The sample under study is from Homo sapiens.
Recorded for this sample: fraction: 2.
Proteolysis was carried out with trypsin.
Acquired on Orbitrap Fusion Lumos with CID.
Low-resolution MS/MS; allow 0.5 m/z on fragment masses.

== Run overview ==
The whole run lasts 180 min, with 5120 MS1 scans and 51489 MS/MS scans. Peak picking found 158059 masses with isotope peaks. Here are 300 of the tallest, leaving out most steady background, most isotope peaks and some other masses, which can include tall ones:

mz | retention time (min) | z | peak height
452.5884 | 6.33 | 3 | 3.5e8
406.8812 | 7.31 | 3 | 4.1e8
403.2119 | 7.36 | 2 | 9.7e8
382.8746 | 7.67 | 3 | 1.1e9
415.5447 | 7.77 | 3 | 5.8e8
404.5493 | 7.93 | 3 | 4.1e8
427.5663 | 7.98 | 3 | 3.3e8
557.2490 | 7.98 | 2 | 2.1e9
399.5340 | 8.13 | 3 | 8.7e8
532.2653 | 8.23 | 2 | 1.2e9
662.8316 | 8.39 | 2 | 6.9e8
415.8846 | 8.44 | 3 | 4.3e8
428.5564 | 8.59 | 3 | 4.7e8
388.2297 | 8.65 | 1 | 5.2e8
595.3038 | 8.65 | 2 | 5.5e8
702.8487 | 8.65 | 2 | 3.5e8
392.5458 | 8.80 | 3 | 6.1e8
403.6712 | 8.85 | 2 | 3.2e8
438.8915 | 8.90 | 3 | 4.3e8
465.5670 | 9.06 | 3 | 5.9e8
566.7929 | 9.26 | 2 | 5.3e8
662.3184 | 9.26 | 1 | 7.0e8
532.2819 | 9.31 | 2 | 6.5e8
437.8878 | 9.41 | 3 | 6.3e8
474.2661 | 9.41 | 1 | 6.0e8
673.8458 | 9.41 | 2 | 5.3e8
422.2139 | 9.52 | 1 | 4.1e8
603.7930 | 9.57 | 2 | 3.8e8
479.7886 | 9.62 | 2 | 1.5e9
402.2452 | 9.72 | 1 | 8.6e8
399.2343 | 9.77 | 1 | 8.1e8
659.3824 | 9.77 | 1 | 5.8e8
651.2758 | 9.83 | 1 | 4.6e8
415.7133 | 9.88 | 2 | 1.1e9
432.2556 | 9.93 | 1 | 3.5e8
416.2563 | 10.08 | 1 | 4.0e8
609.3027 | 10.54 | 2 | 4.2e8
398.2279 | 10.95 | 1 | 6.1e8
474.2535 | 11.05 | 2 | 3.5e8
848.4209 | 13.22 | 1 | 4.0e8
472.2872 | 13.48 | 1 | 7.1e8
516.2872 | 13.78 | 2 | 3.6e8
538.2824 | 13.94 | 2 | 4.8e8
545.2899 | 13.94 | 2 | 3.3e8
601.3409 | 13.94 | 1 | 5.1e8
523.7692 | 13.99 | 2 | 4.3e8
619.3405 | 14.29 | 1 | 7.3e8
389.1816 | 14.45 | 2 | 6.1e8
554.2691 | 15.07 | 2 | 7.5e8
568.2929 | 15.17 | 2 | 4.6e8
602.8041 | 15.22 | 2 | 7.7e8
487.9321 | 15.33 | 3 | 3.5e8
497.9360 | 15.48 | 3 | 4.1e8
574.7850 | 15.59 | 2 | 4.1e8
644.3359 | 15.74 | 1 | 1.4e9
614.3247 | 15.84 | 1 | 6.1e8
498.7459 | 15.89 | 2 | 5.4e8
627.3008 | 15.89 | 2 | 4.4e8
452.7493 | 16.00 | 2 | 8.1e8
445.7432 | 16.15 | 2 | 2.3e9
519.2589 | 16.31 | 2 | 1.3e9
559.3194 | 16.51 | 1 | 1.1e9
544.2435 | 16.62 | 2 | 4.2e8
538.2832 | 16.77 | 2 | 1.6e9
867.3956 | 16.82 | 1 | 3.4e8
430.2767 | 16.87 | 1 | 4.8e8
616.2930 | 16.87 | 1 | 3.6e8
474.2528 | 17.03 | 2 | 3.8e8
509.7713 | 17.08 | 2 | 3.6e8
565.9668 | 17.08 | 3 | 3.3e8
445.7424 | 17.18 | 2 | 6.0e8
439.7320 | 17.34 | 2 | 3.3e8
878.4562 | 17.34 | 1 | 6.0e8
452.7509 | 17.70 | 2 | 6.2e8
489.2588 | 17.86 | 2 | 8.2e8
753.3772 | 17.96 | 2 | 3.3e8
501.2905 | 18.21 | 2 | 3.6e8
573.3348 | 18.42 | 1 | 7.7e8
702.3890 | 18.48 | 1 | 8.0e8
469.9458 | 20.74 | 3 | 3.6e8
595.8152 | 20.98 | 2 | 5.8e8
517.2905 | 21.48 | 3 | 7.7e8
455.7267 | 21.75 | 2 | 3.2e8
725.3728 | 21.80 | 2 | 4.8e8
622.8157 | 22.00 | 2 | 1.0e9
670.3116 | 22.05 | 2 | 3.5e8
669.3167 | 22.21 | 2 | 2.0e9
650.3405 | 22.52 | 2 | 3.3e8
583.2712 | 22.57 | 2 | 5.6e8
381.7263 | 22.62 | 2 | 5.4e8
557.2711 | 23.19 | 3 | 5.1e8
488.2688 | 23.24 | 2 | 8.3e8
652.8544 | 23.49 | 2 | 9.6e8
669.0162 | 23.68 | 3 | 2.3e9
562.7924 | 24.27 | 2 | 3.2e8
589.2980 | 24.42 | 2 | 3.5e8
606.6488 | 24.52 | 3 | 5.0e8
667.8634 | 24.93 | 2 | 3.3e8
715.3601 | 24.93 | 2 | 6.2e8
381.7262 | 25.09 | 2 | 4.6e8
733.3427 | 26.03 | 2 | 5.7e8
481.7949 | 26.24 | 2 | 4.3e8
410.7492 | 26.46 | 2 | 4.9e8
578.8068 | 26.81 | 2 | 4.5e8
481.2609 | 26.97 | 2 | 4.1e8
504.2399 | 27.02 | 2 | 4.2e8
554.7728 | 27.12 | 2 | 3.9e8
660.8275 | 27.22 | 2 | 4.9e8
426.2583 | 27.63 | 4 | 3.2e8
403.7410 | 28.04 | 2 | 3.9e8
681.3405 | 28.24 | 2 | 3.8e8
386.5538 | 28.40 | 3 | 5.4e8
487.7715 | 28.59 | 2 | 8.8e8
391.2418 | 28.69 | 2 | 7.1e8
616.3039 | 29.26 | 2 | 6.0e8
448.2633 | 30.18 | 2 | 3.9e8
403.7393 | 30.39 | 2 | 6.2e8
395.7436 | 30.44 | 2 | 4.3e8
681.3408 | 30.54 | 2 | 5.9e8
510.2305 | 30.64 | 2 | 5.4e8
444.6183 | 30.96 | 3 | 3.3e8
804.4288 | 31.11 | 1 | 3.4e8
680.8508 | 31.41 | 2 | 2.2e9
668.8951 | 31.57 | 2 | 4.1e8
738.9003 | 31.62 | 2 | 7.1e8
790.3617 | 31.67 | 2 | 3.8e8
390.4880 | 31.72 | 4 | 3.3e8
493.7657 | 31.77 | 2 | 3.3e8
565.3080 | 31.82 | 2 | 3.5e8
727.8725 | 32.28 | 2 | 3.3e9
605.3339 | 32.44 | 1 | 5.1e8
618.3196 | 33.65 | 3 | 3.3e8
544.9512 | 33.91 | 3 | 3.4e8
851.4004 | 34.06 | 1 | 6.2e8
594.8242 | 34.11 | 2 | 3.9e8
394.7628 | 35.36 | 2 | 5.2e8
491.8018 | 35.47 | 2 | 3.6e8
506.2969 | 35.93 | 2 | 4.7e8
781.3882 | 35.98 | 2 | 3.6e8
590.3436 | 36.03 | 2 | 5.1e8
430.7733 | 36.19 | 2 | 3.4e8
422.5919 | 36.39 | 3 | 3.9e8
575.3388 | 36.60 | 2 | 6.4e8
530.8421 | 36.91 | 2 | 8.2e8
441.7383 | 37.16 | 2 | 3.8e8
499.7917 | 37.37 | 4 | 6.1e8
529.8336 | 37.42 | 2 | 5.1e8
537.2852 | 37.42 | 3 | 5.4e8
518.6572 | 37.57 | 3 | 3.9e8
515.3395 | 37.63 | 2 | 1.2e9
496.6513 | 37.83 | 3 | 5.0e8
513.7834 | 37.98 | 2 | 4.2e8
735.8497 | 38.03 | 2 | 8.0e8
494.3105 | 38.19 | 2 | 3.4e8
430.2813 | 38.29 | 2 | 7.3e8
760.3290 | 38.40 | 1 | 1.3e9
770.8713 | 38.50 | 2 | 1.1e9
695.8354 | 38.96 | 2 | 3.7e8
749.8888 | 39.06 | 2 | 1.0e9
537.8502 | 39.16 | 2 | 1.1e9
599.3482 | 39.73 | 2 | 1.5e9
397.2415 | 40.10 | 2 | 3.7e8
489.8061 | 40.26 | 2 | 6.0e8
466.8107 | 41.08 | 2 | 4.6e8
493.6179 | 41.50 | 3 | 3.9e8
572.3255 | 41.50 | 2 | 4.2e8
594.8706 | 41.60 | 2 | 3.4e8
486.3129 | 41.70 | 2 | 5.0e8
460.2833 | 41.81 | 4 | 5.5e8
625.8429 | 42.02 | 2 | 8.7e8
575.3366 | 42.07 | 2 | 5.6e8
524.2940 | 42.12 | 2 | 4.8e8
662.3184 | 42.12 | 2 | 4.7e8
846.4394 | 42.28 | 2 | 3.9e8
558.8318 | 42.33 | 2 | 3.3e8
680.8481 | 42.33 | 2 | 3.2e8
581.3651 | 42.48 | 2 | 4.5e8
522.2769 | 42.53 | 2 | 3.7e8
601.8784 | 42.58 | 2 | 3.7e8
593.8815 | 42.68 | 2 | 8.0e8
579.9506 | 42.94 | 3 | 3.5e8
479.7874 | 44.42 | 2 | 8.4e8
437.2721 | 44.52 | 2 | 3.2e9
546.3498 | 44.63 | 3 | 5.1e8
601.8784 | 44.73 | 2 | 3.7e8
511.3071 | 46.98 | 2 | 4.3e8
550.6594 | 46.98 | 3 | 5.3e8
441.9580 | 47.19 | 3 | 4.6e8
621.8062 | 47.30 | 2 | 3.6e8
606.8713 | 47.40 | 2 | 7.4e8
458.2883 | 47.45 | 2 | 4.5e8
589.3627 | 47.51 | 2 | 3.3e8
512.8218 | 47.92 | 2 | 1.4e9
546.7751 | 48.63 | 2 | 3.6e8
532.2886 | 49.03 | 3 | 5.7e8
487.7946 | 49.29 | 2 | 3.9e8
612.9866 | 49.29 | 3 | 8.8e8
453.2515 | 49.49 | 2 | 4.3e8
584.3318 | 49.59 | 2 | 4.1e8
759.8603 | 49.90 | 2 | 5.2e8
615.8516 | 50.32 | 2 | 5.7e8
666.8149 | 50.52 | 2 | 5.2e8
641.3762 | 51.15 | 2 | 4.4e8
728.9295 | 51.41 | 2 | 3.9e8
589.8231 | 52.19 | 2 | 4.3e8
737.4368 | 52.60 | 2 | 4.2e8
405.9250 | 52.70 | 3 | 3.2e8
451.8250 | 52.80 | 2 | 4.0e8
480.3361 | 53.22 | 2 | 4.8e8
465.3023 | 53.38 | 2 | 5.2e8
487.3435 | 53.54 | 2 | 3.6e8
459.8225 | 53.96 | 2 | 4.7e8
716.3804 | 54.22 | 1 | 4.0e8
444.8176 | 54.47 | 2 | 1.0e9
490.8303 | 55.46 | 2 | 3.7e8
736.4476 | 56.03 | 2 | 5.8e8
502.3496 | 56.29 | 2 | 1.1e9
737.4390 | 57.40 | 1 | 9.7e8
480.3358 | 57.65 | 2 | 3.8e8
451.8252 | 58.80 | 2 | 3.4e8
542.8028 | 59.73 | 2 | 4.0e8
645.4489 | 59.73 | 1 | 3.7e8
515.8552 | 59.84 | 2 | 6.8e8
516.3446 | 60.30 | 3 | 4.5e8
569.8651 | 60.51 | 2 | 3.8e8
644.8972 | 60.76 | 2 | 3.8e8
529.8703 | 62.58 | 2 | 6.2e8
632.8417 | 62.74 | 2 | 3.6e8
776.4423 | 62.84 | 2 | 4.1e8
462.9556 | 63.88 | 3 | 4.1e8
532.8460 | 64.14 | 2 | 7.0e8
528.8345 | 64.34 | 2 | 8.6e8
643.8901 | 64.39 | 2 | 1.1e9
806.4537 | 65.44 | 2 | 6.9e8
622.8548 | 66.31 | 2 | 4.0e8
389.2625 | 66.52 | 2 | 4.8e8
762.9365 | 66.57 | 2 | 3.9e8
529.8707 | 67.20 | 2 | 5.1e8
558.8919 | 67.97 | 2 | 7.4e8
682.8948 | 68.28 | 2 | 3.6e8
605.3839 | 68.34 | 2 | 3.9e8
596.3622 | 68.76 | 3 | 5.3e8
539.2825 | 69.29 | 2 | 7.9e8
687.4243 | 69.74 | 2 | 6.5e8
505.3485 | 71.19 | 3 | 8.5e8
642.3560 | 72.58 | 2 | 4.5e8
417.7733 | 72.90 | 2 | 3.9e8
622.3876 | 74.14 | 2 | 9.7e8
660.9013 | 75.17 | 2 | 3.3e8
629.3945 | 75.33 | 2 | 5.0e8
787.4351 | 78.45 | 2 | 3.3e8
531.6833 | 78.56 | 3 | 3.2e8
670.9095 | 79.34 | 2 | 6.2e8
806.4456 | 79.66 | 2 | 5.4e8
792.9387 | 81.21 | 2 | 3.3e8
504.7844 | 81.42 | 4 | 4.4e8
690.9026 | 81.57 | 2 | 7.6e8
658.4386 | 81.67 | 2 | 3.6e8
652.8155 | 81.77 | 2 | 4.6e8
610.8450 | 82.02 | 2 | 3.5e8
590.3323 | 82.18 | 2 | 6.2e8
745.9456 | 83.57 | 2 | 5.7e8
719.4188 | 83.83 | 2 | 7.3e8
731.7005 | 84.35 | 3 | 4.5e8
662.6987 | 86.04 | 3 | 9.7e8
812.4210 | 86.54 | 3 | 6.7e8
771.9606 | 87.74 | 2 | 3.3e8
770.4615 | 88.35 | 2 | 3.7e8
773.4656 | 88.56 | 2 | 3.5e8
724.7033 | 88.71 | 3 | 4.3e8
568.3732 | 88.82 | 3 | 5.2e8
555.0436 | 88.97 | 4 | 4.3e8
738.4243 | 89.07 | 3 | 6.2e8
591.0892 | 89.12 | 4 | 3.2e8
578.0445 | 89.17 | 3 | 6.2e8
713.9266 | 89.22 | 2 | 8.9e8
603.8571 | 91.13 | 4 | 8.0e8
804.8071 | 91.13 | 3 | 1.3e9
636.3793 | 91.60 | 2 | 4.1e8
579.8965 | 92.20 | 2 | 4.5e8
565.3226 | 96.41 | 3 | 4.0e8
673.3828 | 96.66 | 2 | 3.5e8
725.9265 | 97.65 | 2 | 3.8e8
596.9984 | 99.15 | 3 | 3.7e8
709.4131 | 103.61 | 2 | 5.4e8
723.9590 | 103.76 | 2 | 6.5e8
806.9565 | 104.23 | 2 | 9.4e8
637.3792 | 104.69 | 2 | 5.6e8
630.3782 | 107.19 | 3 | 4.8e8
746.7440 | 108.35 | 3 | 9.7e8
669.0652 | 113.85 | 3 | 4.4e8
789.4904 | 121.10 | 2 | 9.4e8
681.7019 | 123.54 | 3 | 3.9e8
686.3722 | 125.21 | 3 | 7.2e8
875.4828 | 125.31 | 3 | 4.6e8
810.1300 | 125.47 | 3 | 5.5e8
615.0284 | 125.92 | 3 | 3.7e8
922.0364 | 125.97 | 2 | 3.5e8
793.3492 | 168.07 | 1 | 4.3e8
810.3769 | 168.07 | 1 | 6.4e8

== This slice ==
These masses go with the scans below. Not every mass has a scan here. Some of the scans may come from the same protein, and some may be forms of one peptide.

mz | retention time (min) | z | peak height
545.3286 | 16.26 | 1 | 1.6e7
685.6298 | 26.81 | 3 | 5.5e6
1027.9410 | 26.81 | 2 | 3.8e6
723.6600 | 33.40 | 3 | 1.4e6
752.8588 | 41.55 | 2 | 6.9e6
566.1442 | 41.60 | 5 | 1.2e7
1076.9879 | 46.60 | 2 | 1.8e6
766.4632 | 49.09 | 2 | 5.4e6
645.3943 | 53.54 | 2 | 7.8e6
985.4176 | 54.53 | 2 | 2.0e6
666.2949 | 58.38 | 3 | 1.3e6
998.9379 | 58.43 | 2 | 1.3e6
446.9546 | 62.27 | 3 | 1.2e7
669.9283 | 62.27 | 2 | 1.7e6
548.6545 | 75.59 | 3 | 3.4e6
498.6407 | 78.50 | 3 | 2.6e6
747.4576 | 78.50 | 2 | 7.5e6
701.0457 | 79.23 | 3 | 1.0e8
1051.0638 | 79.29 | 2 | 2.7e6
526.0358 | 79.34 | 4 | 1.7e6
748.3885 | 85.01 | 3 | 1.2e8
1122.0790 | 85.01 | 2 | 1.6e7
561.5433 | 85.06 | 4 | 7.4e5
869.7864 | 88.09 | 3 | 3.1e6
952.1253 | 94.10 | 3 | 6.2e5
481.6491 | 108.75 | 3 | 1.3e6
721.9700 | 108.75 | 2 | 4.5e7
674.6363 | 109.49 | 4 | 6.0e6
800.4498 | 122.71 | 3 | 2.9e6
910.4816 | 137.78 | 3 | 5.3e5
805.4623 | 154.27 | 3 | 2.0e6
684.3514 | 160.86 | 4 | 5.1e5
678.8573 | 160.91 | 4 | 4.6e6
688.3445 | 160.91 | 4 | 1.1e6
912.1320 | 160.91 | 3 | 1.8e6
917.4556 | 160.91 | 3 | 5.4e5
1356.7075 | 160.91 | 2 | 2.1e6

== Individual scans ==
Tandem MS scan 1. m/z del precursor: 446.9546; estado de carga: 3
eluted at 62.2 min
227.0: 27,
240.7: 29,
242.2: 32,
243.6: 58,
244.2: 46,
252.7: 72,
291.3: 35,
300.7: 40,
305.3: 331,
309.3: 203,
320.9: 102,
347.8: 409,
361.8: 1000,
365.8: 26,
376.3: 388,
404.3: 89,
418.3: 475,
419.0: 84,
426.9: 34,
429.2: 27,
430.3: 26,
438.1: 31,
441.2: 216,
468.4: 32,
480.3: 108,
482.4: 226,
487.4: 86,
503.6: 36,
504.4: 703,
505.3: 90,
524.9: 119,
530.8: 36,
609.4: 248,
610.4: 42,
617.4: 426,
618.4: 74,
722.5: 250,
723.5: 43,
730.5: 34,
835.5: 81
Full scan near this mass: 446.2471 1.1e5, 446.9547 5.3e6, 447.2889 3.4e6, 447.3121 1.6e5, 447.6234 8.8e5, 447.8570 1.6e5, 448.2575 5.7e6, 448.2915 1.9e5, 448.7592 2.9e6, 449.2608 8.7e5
Ranking:
1. (tmt)-LHEILQK(tmt), probability 0.99
Interpreted peaks:
m/z 376.3: y1
m/z 504.4: y2
m/z 252.7: y2++
m/z 617.4: y3
m/z 309.3: y3++
m/z 730.5: y4
m/z 365.8: y4++
m/z 480.3: b2
m/z 240.7: b2++
m/z 609.4: b3
m/z 305.3: b3++
m/z 722.5: b4
m/z 361.8: b4++
m/z 835.5: b5
m/z 418.3: b5++
m/z 482.4: b6++
m/z 487.4: y2-NH3
m/z 441.2: parent-H2O+++
m/z 505.3: y2 13C
m/z 610.4: b3 13C
m/z 618.4: y3 13C
m/z 723.5: b4 13C

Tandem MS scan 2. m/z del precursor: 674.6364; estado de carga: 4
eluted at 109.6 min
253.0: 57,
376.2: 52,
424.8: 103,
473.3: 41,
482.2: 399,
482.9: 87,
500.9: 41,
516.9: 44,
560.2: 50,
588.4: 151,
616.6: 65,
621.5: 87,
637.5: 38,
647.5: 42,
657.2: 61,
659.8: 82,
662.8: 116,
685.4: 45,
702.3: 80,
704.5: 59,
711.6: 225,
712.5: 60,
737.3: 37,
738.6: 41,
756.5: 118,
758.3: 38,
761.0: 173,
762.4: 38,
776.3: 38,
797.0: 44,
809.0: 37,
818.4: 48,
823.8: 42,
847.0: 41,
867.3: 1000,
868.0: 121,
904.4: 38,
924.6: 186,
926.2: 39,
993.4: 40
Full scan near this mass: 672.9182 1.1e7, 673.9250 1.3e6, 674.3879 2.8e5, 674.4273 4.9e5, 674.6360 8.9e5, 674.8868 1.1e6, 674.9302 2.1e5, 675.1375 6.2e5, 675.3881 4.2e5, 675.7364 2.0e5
Ranking:
1. (tmt)-AEAPLHDPDLDFLEVAK(tmt)K(tmt), probability 0.99
Interpreted peaks:
m/z 376.2: y1
m/z 516.9: y5++
m/z 704.5: y8++
m/z 761.0: y9++
m/z 818.4: y10++
m/z 867.3: y11++
m/z 924.6: y12++
m/z 993.4: y13++
m/z 662.8: y13+++
m/z 756.5: y16+++
m/z 711.6: b5
m/z 424.8: b6++
m/z 482.2: b7++
m/z 588.4: b9++
m/z 702.3: b11++
m/z 473.3: a3
m/z 712.5: b5 13C

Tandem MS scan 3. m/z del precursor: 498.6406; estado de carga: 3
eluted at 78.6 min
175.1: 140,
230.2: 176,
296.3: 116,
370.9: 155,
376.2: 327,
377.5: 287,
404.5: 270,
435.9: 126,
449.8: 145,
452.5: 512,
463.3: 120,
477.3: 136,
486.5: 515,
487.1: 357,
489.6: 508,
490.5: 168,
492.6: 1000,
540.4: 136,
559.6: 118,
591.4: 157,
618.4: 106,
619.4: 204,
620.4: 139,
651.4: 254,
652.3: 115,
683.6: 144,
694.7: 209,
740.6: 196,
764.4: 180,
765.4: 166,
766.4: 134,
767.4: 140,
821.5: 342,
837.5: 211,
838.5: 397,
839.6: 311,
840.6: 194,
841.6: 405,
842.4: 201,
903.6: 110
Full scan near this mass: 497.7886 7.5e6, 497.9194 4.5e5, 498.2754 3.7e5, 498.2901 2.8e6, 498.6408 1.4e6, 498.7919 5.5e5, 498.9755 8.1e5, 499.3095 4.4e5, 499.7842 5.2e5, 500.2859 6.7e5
Ranking:
1. (tmt)-IQLVGYSQK(tmt), probability 0.99
Interpreted peaks:
m/z 376.2: y1
m/z 591.4: y3
m/z 296.3: y3++
m/z 683.6: b4
m/z 740.6: b5
m/z 370.9: b5++
m/z 903.6: b6
m/z 452.5: b6++
m/z 486.5: y2-H2O
m/z 492.6: parent-H2O+++

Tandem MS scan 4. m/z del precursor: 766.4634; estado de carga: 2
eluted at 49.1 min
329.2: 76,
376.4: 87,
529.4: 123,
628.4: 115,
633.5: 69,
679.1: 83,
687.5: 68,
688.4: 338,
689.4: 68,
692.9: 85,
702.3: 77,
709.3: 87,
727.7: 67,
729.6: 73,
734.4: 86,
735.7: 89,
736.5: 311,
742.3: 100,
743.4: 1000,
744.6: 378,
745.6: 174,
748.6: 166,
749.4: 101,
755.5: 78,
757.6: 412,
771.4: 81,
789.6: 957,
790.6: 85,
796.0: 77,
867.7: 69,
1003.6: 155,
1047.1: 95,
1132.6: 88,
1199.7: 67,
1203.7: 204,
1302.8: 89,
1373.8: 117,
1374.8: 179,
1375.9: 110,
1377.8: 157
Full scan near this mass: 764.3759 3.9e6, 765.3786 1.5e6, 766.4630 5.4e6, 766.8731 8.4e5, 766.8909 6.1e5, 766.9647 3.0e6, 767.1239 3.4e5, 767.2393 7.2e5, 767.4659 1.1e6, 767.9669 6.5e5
Ranking:
1. (tmt)-VAEITK(tmt)EQR, probability 0.98
Interpreted peaks:
m/z 789.6: y4
m/z 1003.6: y6
m/z 1132.6: y7
m/z 1203.7: y8
m/z 329.2: b1
m/z 529.4: b3
m/z 743.4: b5
m/z 757.6: parent-H2O++
m/z 744.6: b5 13C
m/z 790.6: y4 13C

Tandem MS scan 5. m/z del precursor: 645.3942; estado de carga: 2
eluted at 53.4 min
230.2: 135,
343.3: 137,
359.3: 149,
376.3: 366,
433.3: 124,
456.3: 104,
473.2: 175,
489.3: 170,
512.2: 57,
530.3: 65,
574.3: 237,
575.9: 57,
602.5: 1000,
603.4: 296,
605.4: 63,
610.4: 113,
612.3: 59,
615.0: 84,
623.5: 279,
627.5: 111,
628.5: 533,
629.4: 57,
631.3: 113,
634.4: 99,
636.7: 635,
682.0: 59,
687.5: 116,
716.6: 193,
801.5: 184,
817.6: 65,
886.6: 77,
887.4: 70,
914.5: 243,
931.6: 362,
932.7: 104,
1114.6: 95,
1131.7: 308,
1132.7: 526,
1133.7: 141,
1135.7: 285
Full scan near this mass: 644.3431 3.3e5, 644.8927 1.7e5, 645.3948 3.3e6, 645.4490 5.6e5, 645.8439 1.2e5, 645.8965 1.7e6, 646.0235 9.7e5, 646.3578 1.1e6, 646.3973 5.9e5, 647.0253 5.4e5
Ranking:
1. (tmt)-ENTLNIK(tmt), probability 0.99
Interpreted peaks:
m/z 376.3: y1
m/z 489.3: y2
m/z 603.4: y3
m/z 716.6: y4
m/z 817.6: y5
m/z 931.6: y6
m/z 359.3: b1
m/z 473.2: b2
m/z 574.3: b3
m/z 687.5: b4
m/z 801.5: b5
m/z 914.5: b6
m/z 456.3: b2-NH3
m/z 886.6: a6
m/z 636.7: parent-H2O++
m/z 932.7: y6 13C

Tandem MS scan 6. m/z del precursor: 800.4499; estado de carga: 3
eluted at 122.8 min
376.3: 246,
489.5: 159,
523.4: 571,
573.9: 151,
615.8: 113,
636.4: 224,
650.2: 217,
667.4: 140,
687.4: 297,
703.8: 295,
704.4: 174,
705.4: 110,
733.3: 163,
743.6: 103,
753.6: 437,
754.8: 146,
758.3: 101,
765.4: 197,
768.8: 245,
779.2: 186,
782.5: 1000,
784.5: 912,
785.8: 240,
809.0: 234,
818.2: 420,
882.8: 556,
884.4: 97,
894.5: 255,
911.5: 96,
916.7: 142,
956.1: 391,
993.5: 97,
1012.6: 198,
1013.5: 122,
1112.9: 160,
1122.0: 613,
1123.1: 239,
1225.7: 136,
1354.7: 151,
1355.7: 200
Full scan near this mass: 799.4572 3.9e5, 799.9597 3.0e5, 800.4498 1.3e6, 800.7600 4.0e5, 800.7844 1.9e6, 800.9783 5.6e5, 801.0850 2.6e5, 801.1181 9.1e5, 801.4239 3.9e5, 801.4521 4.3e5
Ranking:
1. (tmt)-TLK(tmt)EDTMEVEEFLK(tmt), probability 0.99
Interpreted peaks:
m/z 376.3: y1
m/z 489.5: y2
m/z 636.4: y3
m/z 765.4: y4
m/z 894.5: y5
m/z 993.5: y6
m/z 1354.7: y9
m/z 523.4: b5++
m/z 573.9: b6++
m/z 703.8: b8++
m/z 753.6: b9++
m/z 818.2: b10++
m/z 882.8: b11++
m/z 956.1: b12++
m/z 1012.6: b13++
m/z 784.5: b3-NH3
m/z 809.0: b10-H2O++

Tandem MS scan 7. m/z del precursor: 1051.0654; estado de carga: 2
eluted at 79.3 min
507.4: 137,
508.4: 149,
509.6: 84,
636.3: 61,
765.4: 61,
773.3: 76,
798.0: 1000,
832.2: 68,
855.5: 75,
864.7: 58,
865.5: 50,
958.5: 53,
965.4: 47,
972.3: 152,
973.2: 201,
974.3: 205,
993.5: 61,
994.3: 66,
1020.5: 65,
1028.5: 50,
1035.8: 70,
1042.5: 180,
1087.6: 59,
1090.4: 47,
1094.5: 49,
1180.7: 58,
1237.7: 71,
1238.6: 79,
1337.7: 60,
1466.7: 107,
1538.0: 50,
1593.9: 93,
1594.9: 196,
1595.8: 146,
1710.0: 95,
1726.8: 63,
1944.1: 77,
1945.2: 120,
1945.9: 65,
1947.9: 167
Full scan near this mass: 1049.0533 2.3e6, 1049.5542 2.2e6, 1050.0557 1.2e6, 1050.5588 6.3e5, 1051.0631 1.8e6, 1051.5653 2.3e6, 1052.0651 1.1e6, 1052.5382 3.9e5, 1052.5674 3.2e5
Ranking:
1. (tmt)-YDGK(tmt)WEVEEMK(tmt), probability 0.99
Interpreted peaks:
m/z 507.4: y2
m/z 765.4: y4
m/z 864.7: y5
m/z 993.5: y6
m/z 1593.9: y9
m/z 508.4: b2
m/z 1237.7: b6
m/z 1594.9: b9
m/z 1595.8: b9 13C

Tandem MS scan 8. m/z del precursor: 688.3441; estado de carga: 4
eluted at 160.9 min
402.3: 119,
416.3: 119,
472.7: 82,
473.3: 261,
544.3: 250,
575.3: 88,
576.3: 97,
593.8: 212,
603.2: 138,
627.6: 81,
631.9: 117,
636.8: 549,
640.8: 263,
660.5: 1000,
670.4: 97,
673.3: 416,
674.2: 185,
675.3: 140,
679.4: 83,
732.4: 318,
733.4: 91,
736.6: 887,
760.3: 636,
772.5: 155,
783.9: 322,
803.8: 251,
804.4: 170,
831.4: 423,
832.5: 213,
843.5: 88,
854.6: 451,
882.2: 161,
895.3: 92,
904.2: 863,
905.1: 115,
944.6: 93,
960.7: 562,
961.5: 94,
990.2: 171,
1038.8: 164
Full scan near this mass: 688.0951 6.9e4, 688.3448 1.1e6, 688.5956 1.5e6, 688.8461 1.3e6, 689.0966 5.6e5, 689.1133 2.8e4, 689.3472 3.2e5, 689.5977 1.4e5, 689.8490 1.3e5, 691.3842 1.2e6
Ranking:
1. (tmt)-EC(cam)GVGVIVTPEQIEEAVEAAINR plus a calcium ion in place of two protons (+37.947 Da), site not determined, probability 0.90
Interpreted peaks:
m/z 402.3: y3
m/z 473.3: y4
m/z 544.3: y5
m/z 673.3: y6
m/z 772.5: y7
m/z 843.5: y8
m/z 803.8: y14++
m/z 854.6: y15++
m/z 904.2: y16++
m/z 960.7: y17++
m/z 1038.8: y19++
m/z 576.3: b3
m/z 732.4: b5
m/z 831.4: b6
m/z 944.6: b7
m/z 990.2: b16++
m/z 674.2: y6 13C
m/z 733.4: b5 13C
m/z 832.5: b6 13C

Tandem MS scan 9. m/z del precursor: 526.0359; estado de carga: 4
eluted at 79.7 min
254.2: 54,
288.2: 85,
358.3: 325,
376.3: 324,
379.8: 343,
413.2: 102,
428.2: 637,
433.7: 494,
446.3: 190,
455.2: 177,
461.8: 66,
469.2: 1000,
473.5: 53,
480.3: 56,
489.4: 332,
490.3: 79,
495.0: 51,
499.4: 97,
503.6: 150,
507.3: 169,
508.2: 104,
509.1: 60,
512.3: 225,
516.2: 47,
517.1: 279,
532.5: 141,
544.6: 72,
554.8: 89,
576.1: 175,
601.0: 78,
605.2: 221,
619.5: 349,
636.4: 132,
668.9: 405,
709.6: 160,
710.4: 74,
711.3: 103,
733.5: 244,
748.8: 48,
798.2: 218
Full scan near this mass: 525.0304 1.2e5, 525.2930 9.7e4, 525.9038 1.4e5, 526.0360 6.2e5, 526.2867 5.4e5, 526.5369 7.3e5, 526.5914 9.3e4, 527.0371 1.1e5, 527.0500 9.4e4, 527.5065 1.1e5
Ranking:
1. (tmt)-YDGK(tmt)WEVEEMK(tmt), probability 0.99
Interpreted peaks:
m/z 376.3: y1
m/z 507.3: y2
m/z 254.2: y2++
m/z 636.4: y3
m/z 461.8: b4++
m/z 554.8: b5++
m/z 619.5: b6++
m/z 668.9: b7++
m/z 733.5: b8++
m/z 798.2: b9++
m/z 358.3: y1-H2O
m/z 489.4: y2-H2O
m/z 480.3: a2

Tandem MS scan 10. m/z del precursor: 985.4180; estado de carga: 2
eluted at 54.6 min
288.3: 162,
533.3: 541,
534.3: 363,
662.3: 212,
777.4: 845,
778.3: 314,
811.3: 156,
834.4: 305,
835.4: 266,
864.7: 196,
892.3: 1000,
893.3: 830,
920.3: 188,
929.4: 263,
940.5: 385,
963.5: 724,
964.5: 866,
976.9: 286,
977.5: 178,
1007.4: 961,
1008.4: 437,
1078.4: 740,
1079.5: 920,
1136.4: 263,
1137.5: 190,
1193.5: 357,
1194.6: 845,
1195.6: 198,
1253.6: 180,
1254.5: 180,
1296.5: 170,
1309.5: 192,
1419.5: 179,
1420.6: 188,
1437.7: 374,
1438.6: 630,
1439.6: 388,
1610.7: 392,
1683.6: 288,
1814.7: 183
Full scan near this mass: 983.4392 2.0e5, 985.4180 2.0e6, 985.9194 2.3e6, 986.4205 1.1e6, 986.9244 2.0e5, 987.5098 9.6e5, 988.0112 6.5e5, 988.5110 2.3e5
Ranking:
1. (tmt)-MGDEDDDESC(cam)AVELR, probability 0.99
Interpreted peaks:
m/z 288.3: y2
m/z 834.4: y7
m/z 963.5: y8
m/z 1078.4: y9
m/z 1193.5: y10
m/z 1437.7: y12
m/z 533.3: b3
m/z 662.3: b4
m/z 777.4: b5
m/z 892.3: b6
m/z 1007.4: b7
m/z 1136.4: b8
m/z 1419.5: y12-H2O
m/z 1420.6: y12-NH3
m/z 778.3: b5 13C
m/z 1008.4: b7 13C
m/z 1137.5: b8 13C

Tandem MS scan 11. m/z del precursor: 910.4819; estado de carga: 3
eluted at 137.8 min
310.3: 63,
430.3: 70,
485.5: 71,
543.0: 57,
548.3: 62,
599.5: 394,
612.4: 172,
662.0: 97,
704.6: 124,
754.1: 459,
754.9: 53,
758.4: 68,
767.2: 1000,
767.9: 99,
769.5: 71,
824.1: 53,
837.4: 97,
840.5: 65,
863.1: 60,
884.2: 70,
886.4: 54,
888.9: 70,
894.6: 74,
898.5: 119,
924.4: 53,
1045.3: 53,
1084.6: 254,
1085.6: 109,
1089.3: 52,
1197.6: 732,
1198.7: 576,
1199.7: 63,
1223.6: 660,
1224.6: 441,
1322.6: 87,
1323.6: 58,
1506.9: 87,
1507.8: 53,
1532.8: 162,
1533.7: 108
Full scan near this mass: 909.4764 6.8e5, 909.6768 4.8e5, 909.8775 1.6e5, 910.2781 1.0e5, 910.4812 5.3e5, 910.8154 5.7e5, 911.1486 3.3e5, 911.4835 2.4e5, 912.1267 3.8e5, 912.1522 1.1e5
Ranking:
1. (tmt)-SIPLEAEDIPIVPTTSGTMMELR, probability 0.99
Interpreted peaks:
m/z 548.3: y4
m/z 837.4: y7
m/z 924.4: y8
m/z 1223.6: y11
m/z 1322.6: y12
m/z 662.0: y12++
m/z 1532.8: y14
m/z 767.2: y14++
m/z 430.3: b2
m/z 769.5: b5
m/z 840.5: b6
m/z 1084.6: b8
m/z 1197.6: b9
m/z 599.5: b9++
m/z 704.6: b11++
m/z 1506.9: b12
m/z 754.1: b12++
m/z 894.6: b15-H2O++
m/z 612.4: y11++ or a4
m/z 1085.6: b8 13C
m/z 1198.7: b9 13C
m/z 1224.6: y11 13C
m/z 1323.6: y12 13C
m/z 1507.8: b12 13C
m/z 1533.7: y14 13C

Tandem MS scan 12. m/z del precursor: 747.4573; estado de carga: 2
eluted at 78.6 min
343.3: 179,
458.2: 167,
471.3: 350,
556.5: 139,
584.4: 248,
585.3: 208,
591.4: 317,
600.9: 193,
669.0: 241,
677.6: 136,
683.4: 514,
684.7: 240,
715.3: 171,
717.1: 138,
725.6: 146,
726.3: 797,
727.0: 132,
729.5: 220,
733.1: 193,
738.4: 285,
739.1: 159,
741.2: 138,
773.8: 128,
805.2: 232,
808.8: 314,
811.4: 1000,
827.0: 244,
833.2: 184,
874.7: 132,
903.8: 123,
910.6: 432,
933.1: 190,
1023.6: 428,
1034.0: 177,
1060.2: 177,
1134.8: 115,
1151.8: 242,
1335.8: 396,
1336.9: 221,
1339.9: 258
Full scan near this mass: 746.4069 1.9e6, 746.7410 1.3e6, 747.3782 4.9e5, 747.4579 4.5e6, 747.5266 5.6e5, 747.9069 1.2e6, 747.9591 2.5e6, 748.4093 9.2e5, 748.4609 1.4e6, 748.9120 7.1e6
Ranking:
1. (tmt)-IQLVGYSQK(tmt), probability 0.99
Interpreted peaks:
m/z 591.4: y3
m/z 811.4: y5
m/z 910.6: y6
m/z 1023.6: y7
m/z 1151.8: y8
m/z 343.3: b1
m/z 471.3: b2
m/z 584.4: b3
m/z 683.4: b4
m/z 556.5: a3
m/z 738.4: parent-H2O++

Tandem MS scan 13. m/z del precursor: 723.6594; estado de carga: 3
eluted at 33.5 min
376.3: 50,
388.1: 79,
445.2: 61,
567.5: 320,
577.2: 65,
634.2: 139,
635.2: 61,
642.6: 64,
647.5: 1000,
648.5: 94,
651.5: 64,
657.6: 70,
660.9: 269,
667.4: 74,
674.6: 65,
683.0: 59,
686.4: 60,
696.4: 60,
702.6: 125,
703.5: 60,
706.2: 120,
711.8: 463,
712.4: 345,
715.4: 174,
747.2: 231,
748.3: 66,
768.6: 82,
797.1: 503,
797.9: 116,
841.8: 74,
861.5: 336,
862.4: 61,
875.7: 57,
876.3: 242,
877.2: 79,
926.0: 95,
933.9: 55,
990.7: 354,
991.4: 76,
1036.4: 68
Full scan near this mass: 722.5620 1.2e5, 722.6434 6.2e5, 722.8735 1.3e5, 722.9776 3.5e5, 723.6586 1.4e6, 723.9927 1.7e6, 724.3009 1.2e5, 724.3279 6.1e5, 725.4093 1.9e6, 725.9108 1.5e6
Ranking:
1. (ac)-M(ox)EEEGLEC(cam)PNSSSEK(tmt)R, probability 0.99
Interpreted peaks:
m/z 647.5: y9++
m/z 768.6: y11++
m/z 797.1: y12++
m/z 861.5: y13++
m/z 926.0: y14++
m/z 990.7: y15++
m/z 660.9: y15+++
m/z 577.2: b4
m/z 634.2: b5
m/z 747.2: b6
m/z 876.3: b7
m/z 1036.4: b8
m/z 567.5: y8++ or b9++
m/z 635.2: b5 13C
m/z 748.3: b6 13C
m/z 877.2: b7 13C

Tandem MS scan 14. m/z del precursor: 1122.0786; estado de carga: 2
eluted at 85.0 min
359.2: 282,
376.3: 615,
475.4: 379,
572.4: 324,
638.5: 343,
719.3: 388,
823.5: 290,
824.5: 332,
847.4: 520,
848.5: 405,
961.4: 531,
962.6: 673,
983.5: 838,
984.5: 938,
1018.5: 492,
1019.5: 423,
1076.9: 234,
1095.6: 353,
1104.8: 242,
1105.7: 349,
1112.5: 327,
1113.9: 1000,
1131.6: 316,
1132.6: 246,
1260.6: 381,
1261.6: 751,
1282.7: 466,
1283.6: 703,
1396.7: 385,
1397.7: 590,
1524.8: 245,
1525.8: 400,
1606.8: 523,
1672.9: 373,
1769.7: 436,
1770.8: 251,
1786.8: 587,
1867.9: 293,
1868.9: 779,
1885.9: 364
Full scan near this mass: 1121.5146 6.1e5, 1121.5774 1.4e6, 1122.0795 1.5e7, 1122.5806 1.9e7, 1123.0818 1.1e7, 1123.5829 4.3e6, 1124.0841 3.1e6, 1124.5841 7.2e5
Ranking:
1. (tmt)-EVNFQNGIEC(cam)GGAYVK(tmt), probability 0.99
Interpreted peaks:
m/z 376.3: y1
m/z 475.4: y2
m/z 638.5: y3
m/z 823.5: y6
m/z 983.5: y7
m/z 1112.5: y8
m/z 1282.7: y10
m/z 1396.7: y11
m/z 1524.8: y12
m/z 359.2: b1
m/z 572.4: b3
m/z 719.3: b4
m/z 847.4: b5
m/z 961.4: b6
m/z 1018.5: b7
m/z 1131.6: b8
m/z 1260.6: b9
m/z 1867.9: b15
m/z 1113.9: parent-NH3++
m/z 1132.6: b8 13C

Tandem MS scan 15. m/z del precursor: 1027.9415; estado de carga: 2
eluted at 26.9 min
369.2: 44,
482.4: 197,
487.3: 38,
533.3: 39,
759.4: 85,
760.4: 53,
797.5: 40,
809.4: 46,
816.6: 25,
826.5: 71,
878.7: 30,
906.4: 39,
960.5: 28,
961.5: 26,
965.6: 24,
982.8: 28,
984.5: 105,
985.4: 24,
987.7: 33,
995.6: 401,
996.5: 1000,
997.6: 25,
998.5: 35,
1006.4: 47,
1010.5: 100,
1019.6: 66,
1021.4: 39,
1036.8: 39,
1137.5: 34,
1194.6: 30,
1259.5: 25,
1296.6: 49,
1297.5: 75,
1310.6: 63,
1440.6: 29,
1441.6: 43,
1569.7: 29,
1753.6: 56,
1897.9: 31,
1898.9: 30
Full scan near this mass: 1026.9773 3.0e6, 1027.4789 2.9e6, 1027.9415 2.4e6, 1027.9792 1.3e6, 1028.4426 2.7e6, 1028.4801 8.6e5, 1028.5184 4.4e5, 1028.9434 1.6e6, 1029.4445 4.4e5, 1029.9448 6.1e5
Ranking:
1. (tmt)-EQQMC(cam)ETC(cam)PETEQR, probability 0.90
Interpreted peaks:
m/z 533.3: y4
m/z 759.4: y6
m/z 1440.6: y11
m/z 487.3: b2
m/z 906.4: b5
m/z 1296.6: b8
m/z 760.4: y6 13C

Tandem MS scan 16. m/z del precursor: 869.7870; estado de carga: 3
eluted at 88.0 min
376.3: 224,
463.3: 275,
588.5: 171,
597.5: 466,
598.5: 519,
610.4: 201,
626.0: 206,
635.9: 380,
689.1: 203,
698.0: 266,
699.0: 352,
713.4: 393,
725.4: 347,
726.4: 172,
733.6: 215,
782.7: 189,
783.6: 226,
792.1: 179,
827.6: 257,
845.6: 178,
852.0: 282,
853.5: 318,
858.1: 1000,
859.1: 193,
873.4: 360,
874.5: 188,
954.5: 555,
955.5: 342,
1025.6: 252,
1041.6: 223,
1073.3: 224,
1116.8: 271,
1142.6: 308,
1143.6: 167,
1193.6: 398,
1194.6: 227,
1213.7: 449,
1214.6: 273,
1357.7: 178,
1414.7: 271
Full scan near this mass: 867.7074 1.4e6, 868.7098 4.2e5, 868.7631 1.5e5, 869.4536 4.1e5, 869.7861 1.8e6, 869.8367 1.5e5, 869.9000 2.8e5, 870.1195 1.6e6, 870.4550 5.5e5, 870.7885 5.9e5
Ranking:
1. (tmt)-ELQIC(cam)PATAGSGPAATQDFSK(tmt), probability 0.99
Interpreted peaks:
m/z 376.3: y1
m/z 463.3: y2
m/z 610.4: y3
m/z 725.4: y4
m/z 853.5: y5
m/z 954.5: y6
m/z 1025.6: y7
m/z 1193.6: y9
m/z 597.5: y9++
m/z 626.0: y10++
m/z 698.0: y12++
m/z 733.6: y13++
m/z 713.4: b4
m/z 873.4: b5
m/z 1041.6: b7
m/z 1142.6: b8
m/z 1213.7: b9
m/z 635.9: b10++
m/z 1357.7: b11
m/z 1414.7: b12
m/z 792.1: b14++
m/z 827.6: b15++
m/z 1073.3: b19++
m/z 1116.8: b20++
m/z 689.1: y12-H2O++
m/z 699.0: b12-H2O++
m/z 726.4: y4 13C
m/z 874.5: b5 13C
m/z 955.5: y6 13C
m/z 1143.6: b8 13C
m/z 1194.6: y9 13C
m/z 1214.6: b9 13C

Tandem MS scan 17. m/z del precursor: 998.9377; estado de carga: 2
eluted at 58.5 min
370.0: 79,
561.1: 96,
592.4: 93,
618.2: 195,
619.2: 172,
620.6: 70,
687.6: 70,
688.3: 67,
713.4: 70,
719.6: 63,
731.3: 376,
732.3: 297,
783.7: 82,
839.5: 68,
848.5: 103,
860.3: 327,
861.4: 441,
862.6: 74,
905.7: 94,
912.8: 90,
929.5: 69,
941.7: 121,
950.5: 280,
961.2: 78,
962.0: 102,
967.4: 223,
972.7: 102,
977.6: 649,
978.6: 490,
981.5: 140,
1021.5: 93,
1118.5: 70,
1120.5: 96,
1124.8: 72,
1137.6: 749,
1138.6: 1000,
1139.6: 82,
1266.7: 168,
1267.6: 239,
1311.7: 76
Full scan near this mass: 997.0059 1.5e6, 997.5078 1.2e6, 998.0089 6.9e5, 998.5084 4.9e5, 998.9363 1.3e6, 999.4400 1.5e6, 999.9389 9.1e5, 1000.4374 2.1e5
Ranking:
1. (ac)-MEEEGLEC(cam)PNSSSEK(tmt), probability 0.99
Interpreted peaks:
m/z 592.4: y3
m/z 977.6: y7
m/z 1137.6: y8
m/z 1266.7: y9
m/z 783.7: y12++
m/z 912.8: y14++
m/z 561.1: b4
m/z 618.2: b5
m/z 731.3: b6
m/z 860.3: b7
m/z 1120.5: y8-NH3
m/z 713.4: b6-H2O
m/z 978.6: y7 13C

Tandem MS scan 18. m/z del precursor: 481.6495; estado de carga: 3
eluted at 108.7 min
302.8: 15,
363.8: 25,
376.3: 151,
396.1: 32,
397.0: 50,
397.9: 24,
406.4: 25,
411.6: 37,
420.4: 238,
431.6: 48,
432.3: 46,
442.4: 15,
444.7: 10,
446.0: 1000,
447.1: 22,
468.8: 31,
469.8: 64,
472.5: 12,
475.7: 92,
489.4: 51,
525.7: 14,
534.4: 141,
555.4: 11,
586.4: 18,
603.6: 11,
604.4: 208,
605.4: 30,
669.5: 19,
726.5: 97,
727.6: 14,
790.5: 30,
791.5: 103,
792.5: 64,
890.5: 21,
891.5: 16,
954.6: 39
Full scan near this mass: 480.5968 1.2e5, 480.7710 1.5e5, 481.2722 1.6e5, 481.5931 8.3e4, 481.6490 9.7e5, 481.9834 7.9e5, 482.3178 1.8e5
Ranking:
1. (tmt)-IVLNGIDLK(tmt), probability 0.99
Interpreted peaks:
m/z 376.3: y1
m/z 489.4: y2
m/z 604.4: y3
m/z 442.4: b2
m/z 669.5: b4
m/z 726.5: b5
m/z 363.8: b5++
m/z 420.4: b6++
m/z 954.6: b7
m/z 534.4: b8++
m/z 468.8: b7-H2O++
m/z 475.7: parent-H2O+++
m/z 605.4: y3 13C
m/z 727.6: b5 13C

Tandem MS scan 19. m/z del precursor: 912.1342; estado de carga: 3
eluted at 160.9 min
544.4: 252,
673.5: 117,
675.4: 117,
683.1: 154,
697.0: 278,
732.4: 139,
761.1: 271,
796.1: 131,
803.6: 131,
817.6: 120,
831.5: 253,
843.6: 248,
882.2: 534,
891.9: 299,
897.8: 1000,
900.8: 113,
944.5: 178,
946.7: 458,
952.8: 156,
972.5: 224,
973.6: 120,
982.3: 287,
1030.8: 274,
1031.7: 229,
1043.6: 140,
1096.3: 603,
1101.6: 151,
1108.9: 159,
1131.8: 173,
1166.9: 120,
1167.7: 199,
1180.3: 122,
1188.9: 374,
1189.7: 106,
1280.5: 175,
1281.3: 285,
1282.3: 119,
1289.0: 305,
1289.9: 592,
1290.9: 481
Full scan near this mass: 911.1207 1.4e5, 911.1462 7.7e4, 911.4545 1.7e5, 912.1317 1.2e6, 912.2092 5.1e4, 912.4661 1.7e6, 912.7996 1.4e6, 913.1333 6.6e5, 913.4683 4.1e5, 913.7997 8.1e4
Relative to scan 8, the neutral mass is about 15.97 Da lighter. Shared peaks include that scan's b5, b6, b7, y5, y6 and y8. Shifted by that mass, divided by the ion's charge: scan 8's b16++ to 982.3, y14++ to 796.1, y17++ to 952.8, y19++ to 1030.8.
Ranking:
1. (tmt)-EC(cam)GVGVIVTPEQIEEAVEAAINR plus a sodium ion in place of a proton (+21.982 Da), site not determined, probability 0.90
Interpreted peaks:
m/z 544.4: y5
m/z 673.5: y6
m/z 843.6: y8
m/z 972.5: y9
m/z 1101.6: y10
m/z 796.1: y14++
m/z 952.8: y17++
m/z 1030.8: y19++
m/z 1108.9: y21++
m/z 1188.9: y22++
m/z 675.4: b4
m/z 732.4: b5
m/z 831.5: b6
m/z 944.5: b7
m/z 1043.6: b8
m/z 697.0: b11++
m/z 761.1: b12++
m/z 817.6: b13++
m/z 882.2: b14++
m/z 946.7: b15++
m/z 982.3: b16++
m/z 1096.3: b18++
m/z 1131.8: b19++
m/z 973.6: y9 13C

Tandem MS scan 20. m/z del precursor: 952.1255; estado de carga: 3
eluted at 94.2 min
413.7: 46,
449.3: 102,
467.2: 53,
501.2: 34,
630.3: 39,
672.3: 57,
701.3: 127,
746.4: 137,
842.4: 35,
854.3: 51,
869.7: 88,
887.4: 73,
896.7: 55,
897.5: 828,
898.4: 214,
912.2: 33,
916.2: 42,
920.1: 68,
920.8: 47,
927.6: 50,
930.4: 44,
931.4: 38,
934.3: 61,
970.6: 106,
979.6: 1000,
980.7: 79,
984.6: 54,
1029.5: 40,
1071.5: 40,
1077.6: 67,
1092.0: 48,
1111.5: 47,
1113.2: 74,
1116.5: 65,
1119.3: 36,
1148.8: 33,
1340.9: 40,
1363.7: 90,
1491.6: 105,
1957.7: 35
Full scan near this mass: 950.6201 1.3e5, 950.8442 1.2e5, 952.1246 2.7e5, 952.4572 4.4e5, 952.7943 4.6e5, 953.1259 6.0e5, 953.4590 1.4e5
Ranking:
1. (tmt)-VATGGGPGAPPGSQPDYSAAWAEYYR, probability 0.90
Interpreted peaks:
m/z 501.2: y3
m/z 630.3: y4
m/z 701.3: y5
m/z 887.4: y6
m/z 1029.5: y8
m/z 1116.5: y9
m/z 1491.6: y12
m/z 746.4: y12++
m/z 979.6: y17++
m/z 1092.0: y20++
m/z 672.3: b6
m/z 897.5: b9
m/z 449.3: b9++
m/z 1148.8: b12
m/z 1363.7: b14
m/z 869.7: b17++
m/z 984.6: b20++
m/z 1077.6: b21++
m/z 1113.2: b22++
m/z 1340.9: b25++
m/z 970.6: y17-H2O++
m/z 1111.5: y21-H2O++
m/z 898.4: b9 13C

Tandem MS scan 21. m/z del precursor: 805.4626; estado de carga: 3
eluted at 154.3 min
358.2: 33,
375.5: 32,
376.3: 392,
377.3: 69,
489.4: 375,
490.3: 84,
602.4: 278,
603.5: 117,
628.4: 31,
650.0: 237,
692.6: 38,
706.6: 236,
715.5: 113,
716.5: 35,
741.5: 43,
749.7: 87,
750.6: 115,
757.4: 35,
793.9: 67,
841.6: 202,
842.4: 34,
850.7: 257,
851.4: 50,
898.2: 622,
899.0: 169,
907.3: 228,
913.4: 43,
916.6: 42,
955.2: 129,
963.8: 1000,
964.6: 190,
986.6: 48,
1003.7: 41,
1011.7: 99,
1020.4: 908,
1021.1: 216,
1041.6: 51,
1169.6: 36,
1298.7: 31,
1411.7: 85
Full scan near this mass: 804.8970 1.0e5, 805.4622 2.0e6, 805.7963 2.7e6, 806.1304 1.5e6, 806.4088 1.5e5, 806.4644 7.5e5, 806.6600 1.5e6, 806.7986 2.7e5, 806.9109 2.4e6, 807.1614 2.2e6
Ranking:
1. (tmt)-QPQVDMLQEISNSLLIK(tmt), probability 0.99
Interpreted peaks:
m/z 376.3: y1
m/z 489.4: y2
m/z 602.4: y3
m/z 715.5: y4
m/z 1003.7: y7
m/z 358.2: b1
m/z 1041.6: b7
m/z 1169.6: b8
m/z 1298.7: b9
m/z 650.0: b9++
m/z 1411.7: b10
m/z 706.6: b10++
m/z 749.7: b11++
m/z 850.7: b13++
m/z 963.8: b15++
m/z 1020.4: b16++
m/z 986.6: y7-NH3
m/z 841.6: b13-H2O++
m/z 898.2: b14-H2O++
m/z 907.3: b14++ or y14-H2O++
m/z 377.3: y1 13C
m/z 490.3: y2 13C
m/z 603.5: y3 13C
m/z 716.5: y4 13C

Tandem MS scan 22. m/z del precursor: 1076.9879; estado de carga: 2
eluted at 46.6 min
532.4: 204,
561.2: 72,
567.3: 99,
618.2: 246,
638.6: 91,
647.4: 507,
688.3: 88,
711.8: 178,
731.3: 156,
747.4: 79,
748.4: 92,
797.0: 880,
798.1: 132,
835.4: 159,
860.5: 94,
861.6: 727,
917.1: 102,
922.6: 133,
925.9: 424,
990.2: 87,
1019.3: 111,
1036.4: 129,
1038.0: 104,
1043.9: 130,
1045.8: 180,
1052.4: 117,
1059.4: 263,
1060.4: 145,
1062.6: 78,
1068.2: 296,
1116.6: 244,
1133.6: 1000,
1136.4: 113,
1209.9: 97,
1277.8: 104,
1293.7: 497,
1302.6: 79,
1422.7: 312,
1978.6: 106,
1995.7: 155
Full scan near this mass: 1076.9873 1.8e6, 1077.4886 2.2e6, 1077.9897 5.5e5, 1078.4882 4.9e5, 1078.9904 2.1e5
Compared with scan 13, this peptide measures about 16.00 Da lighter. Shared peaks include that scan's y9++, y12++, y13++ and y14++. Moved by the same mass: that scan's b4 to 561.2, b5 to 618.2, b6 to 731.3, b7 to 860.5.
Ranking:
1. (ac)-MEEEGLEC(cam)PNSSSEK(tmt)R, probability 0.99
Interpreted peaks:
m/z 532.4: y2
m/z 748.4: y4
m/z 835.4: y5
m/z 922.6: y6
m/z 1036.4: y7
m/z 1133.6: y8
m/z 567.3: y8++
m/z 1293.7: y9
m/z 647.4: y9++
m/z 1422.7: y10
m/z 711.8: y10++
m/z 797.0: y12++
m/z 861.6: y13++
m/z 925.9: y14++
m/z 561.2: b4
m/z 618.2: b5
m/z 731.3: b6
m/z 860.5: b7
m/z 990.2: b15++
m/z 1116.6: y8-NH3
m/z 917.1: y14-H2O++
m/z 1068.2: parent-H2O++

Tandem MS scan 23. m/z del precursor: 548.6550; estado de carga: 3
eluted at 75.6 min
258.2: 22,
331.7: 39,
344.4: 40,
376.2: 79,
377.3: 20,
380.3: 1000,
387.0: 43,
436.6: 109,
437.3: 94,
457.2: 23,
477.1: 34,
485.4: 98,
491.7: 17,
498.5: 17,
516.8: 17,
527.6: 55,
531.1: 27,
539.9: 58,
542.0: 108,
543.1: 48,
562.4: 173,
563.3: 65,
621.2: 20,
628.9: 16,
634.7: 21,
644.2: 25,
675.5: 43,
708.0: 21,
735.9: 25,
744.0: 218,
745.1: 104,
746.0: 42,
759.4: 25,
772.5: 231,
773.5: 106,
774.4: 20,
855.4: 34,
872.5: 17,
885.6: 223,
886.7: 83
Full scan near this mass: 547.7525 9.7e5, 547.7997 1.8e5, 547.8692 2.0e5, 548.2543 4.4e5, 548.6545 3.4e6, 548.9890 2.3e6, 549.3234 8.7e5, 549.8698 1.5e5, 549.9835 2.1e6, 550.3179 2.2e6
Ranking:
1. (tmt)-EREDLPIWK(tmt), probability 0.99
Interpreted peaks:
m/z 376.2: y1
m/z 562.4: y2
m/z 675.5: y3
m/z 772.5: y4
m/z 387.0: y4++
m/z 885.6: y5
m/z 258.2: b2++
m/z 759.4: b4
m/z 380.3: b4++
m/z 872.5: b5
m/z 436.6: b5++
m/z 485.4: b6++
m/z 542.0: b7++
m/z 377.3: y1 13C
m/z 563.3: y2 13C
m/z 773.5: y4 13C
m/z 886.7: y5 13C

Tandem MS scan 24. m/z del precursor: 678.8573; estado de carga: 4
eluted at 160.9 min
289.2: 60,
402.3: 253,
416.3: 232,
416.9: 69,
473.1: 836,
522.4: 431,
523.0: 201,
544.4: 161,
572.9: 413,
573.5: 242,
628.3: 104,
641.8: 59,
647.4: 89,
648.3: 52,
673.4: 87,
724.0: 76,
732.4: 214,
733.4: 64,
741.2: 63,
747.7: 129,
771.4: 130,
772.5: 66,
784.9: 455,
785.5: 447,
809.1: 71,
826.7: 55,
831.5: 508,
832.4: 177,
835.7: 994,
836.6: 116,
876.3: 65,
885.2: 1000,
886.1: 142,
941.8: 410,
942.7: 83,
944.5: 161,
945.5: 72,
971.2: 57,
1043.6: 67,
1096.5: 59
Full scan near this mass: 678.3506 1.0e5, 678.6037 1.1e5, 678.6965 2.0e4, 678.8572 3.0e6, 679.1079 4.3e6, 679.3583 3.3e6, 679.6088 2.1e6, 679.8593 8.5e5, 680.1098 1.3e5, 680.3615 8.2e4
Against scan 19, this peptide measures about 21.98 Da lighter. Recurring here: that scan's b5, b6, b7, b8, y5 and y6. Moved by the same mass, divided by the ion's charge: that scan's b16++ to 971.2, y14++ to 784.9, y17++ to 941.8.
Ranking:
1. (tmt)-EC(cam)GVGVIVTPEQIEEAVEAAINR, probability 0.99
Interpreted peaks:
m/z 289.2: y2
m/z 402.3: y3
m/z 544.4: y5
m/z 673.4: y6
m/z 784.9: y14++
m/z 835.7: y15++
m/z 885.2: y16++
m/z 941.8: y17++
m/z 732.4: b5
m/z 831.5: b6
m/z 416.3: b6++
m/z 944.5: b7
m/z 473.1: b7++
m/z 1043.6: b8
m/z 522.4: b8++
m/z 572.9: b9++
m/z 971.2: b16++
m/z 741.2: b12-H2O++
m/z 647.4: a4
m/z 733.4: b5 13C
m/z 832.4: b6 13C
m/z 945.5: b7 13C

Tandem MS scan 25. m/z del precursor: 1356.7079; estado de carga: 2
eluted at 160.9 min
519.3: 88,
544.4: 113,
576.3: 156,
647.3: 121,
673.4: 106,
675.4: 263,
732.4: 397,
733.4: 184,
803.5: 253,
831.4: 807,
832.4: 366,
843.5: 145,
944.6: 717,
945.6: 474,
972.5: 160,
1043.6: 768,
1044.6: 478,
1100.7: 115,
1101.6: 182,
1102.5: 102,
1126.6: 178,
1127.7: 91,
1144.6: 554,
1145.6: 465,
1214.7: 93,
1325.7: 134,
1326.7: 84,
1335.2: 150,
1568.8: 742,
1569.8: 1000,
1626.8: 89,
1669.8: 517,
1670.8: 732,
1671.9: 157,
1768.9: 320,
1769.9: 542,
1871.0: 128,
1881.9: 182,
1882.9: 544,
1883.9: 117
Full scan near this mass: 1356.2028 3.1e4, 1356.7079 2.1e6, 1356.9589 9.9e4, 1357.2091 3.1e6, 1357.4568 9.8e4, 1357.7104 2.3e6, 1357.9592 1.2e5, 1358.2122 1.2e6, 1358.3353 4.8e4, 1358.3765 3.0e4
The same neutral mass as scan 24, in a different charge state and at about the same time. Recurring here: scan 24's b5, b6, b7, b8, y5 and y6.
Ranking:
1. (tmt)-EC(cam)GVGVIVTPEQIEEAVEAAINR, probability 0.99
Interpreted peaks:
m/z 544.4: y5
m/z 673.4: y6
m/z 843.5: y8
m/z 972.5: y9
m/z 1101.6: y10
m/z 1214.7: y11
m/z 1568.8: y14
m/z 1669.8: y15
m/z 1768.9: y16
m/z 1881.9: y17
m/z 519.3: b2
m/z 576.3: b3
m/z 675.4: b4
m/z 732.4: b5
m/z 831.4: b6
m/z 944.6: b7
m/z 1043.6: b8
m/z 1144.6: b9
m/z 1325.7: y12-NH3
m/z 1126.6: b9-H2O
m/z 647.3: a4
m/z 803.5: a6
m/z 733.4: b5 13C
m/z 832.4: b6 13C
m/z 945.6: b7 13C
m/z 1044.6: b8 13C
m/z 1102.5: y10 13C
m/z 1127.7: b9-H2O 13C
m/z 1145.6: b9 13C
m/z 1326.7: y12-NH3 13C

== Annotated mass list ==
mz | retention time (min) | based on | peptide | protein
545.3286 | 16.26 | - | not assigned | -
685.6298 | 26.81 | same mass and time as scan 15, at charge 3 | (tmt)-EQQMC(cam)ETC(cam)PETEQR | DHX32
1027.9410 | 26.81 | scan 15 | (tmt)-EQQMC(cam)ETC(cam)PETEQR | DHX32
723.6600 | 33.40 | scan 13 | (ac)-M(ox)EEEGLEC(cam)PNSSSEK(tmt)R | DHX32
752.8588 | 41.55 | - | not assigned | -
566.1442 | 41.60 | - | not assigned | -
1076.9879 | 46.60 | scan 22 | (ac)-MEEEGLEC(cam)PNSSSEK(tmt)R | DHX32
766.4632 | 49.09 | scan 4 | (tmt)-VAEITK(tmt)EQR | LRCH3
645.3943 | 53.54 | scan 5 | (tmt)-ENTLNIK(tmt) | DHX32
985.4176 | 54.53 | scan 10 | (tmt)-MGDEDDDESC(cam)AVELR | RPS6KA4
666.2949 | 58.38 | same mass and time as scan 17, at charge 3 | (ac)-MEEEGLEC(cam)PNSSSEK(tmt) | DHX32
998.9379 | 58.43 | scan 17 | (ac)-MEEEGLEC(cam)PNSSSEK(tmt) | DHX32
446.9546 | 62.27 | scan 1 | (tmt)-LHEILQK(tmt) | PPIP5K2
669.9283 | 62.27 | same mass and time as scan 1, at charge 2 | (tmt)-LHEILQK(tmt) | PPIP5K2
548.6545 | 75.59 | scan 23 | (tmt)-EREDLPIWK(tmt) | DHX32
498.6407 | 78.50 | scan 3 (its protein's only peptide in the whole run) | (tmt)-IQLVGYSQK(tmt) | INTS9 (rests on one peptide)
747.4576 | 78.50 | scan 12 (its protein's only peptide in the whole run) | (tmt)-IQLVGYSQK(tmt) | INTS9 (rests on one peptide)
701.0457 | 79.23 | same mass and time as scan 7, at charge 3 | (tmt)-YDGK(tmt)WEVEEMK(tmt) | CANX
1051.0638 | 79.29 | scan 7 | (tmt)-YDGK(tmt)WEVEEMK(tmt) | CANX
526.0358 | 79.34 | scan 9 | (tmt)-YDGK(tmt)WEVEEMK(tmt) | CANX
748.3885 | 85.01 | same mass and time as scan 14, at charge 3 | (tmt)-EVNFQNGIEC(cam)GGAYVK(tmt) | CANX
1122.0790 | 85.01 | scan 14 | (tmt)-EVNFQNGIEC(cam)GGAYVK(tmt) | CANX
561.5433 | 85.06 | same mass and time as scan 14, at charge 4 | (tmt)-EVNFQNGIEC(cam)GGAYVK(tmt) | CANX
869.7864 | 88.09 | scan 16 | (tmt)-ELQIC(cam)PATAGSGPAATQDFSK(tmt) | ABL1
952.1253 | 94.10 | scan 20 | (tmt)-VATGGGPGAPPGSQPDYSAAWAEYYR | KHSRP
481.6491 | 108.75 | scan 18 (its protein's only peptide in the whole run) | (tmt)-IVLNGIDLK(tmt) | OGT (rests on one peptide)
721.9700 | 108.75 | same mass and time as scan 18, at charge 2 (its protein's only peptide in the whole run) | (tmt)-IVLNGIDLK(tmt) | OGT (rests on one peptide)
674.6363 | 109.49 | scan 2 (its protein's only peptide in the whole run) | (tmt)-AEAPLHDPDLDFLEVAK(tmt)K(tmt) | KIAA1671 (rests on one peptide)
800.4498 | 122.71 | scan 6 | (tmt)-TLK(tmt)EDTMEVEEFLK(tmt) | ABL1 (or a close relative)
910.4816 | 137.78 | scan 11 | (tmt)-SIPLEAEDIPIVPTTSGTMMELR | PPIP5K2
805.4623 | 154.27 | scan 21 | (tmt)-QPQVDMLQEISNSLLIK(tmt) | SYNE2
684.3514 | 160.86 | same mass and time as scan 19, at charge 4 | (tmt)-EC(cam)GVGVIVTPEQIEEAVEAAINR with a sodium ion in place of a proton (+21.982 Da) (unlocalised) | QARS1
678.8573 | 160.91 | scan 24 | (tmt)-EC(cam)GVGVIVTPEQIEEAVEAAINR | QARS1
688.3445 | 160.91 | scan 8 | (tmt)-EC(cam)GVGVIVTPEQIEEAVEAAINR and a calcium ion in place of two protons (+37.947 Da), position not fixed by the fragments | QARS1
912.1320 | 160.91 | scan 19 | (tmt)-EC(cam)GVGVIVTPEQIEEAVEAAINR with a sodium ion in place of a proton (+21.982 Da) (unlocalised) | QARS1
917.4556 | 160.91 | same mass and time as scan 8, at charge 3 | (tmt)-EC(cam)GVGVIVTPEQIEEAVEAAINR, carrying a calcium ion in place of two protons (+37.947 Da) at an undetermined site | QARS1
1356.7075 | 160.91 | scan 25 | (tmt)-EC(cam)GVGVIVTPEQIEEAVEAAINR | QARS1

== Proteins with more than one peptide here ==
- Scans 1 and 11: 2 peptides of Inositol hexakisphosphate and diphosphoinositol-pentakisphosphate kinase 2 (PPIP5K2, O43314). These scans cover residues 359-381 and 623-629 of its 1243 residues.
- Scans 5, 13, 15, 17, 22 and 23: 5 peptides of Putative pre-mRNA-splicing factor ATP-dependent RNA helicase DHX32 (DHX32, Q7L7V1). These scans cover residues 1-16, 58-66, 611-617 and 726-739 of its 743 residues.
- Scans 6 and 16: 2 peptides of Tyrosine-protein kinase ABL1 (ABL1, P00519). These scans cover residues 272-285 and 1096-1116 of its 1130 residues. 1 of the peptides could also come from a close relative.
- Scans 7, 9 and 14: 2 peptides of Calnexin (CANX, P27824). These scans cover residues 100-110 and 151-166 of its 592 residues.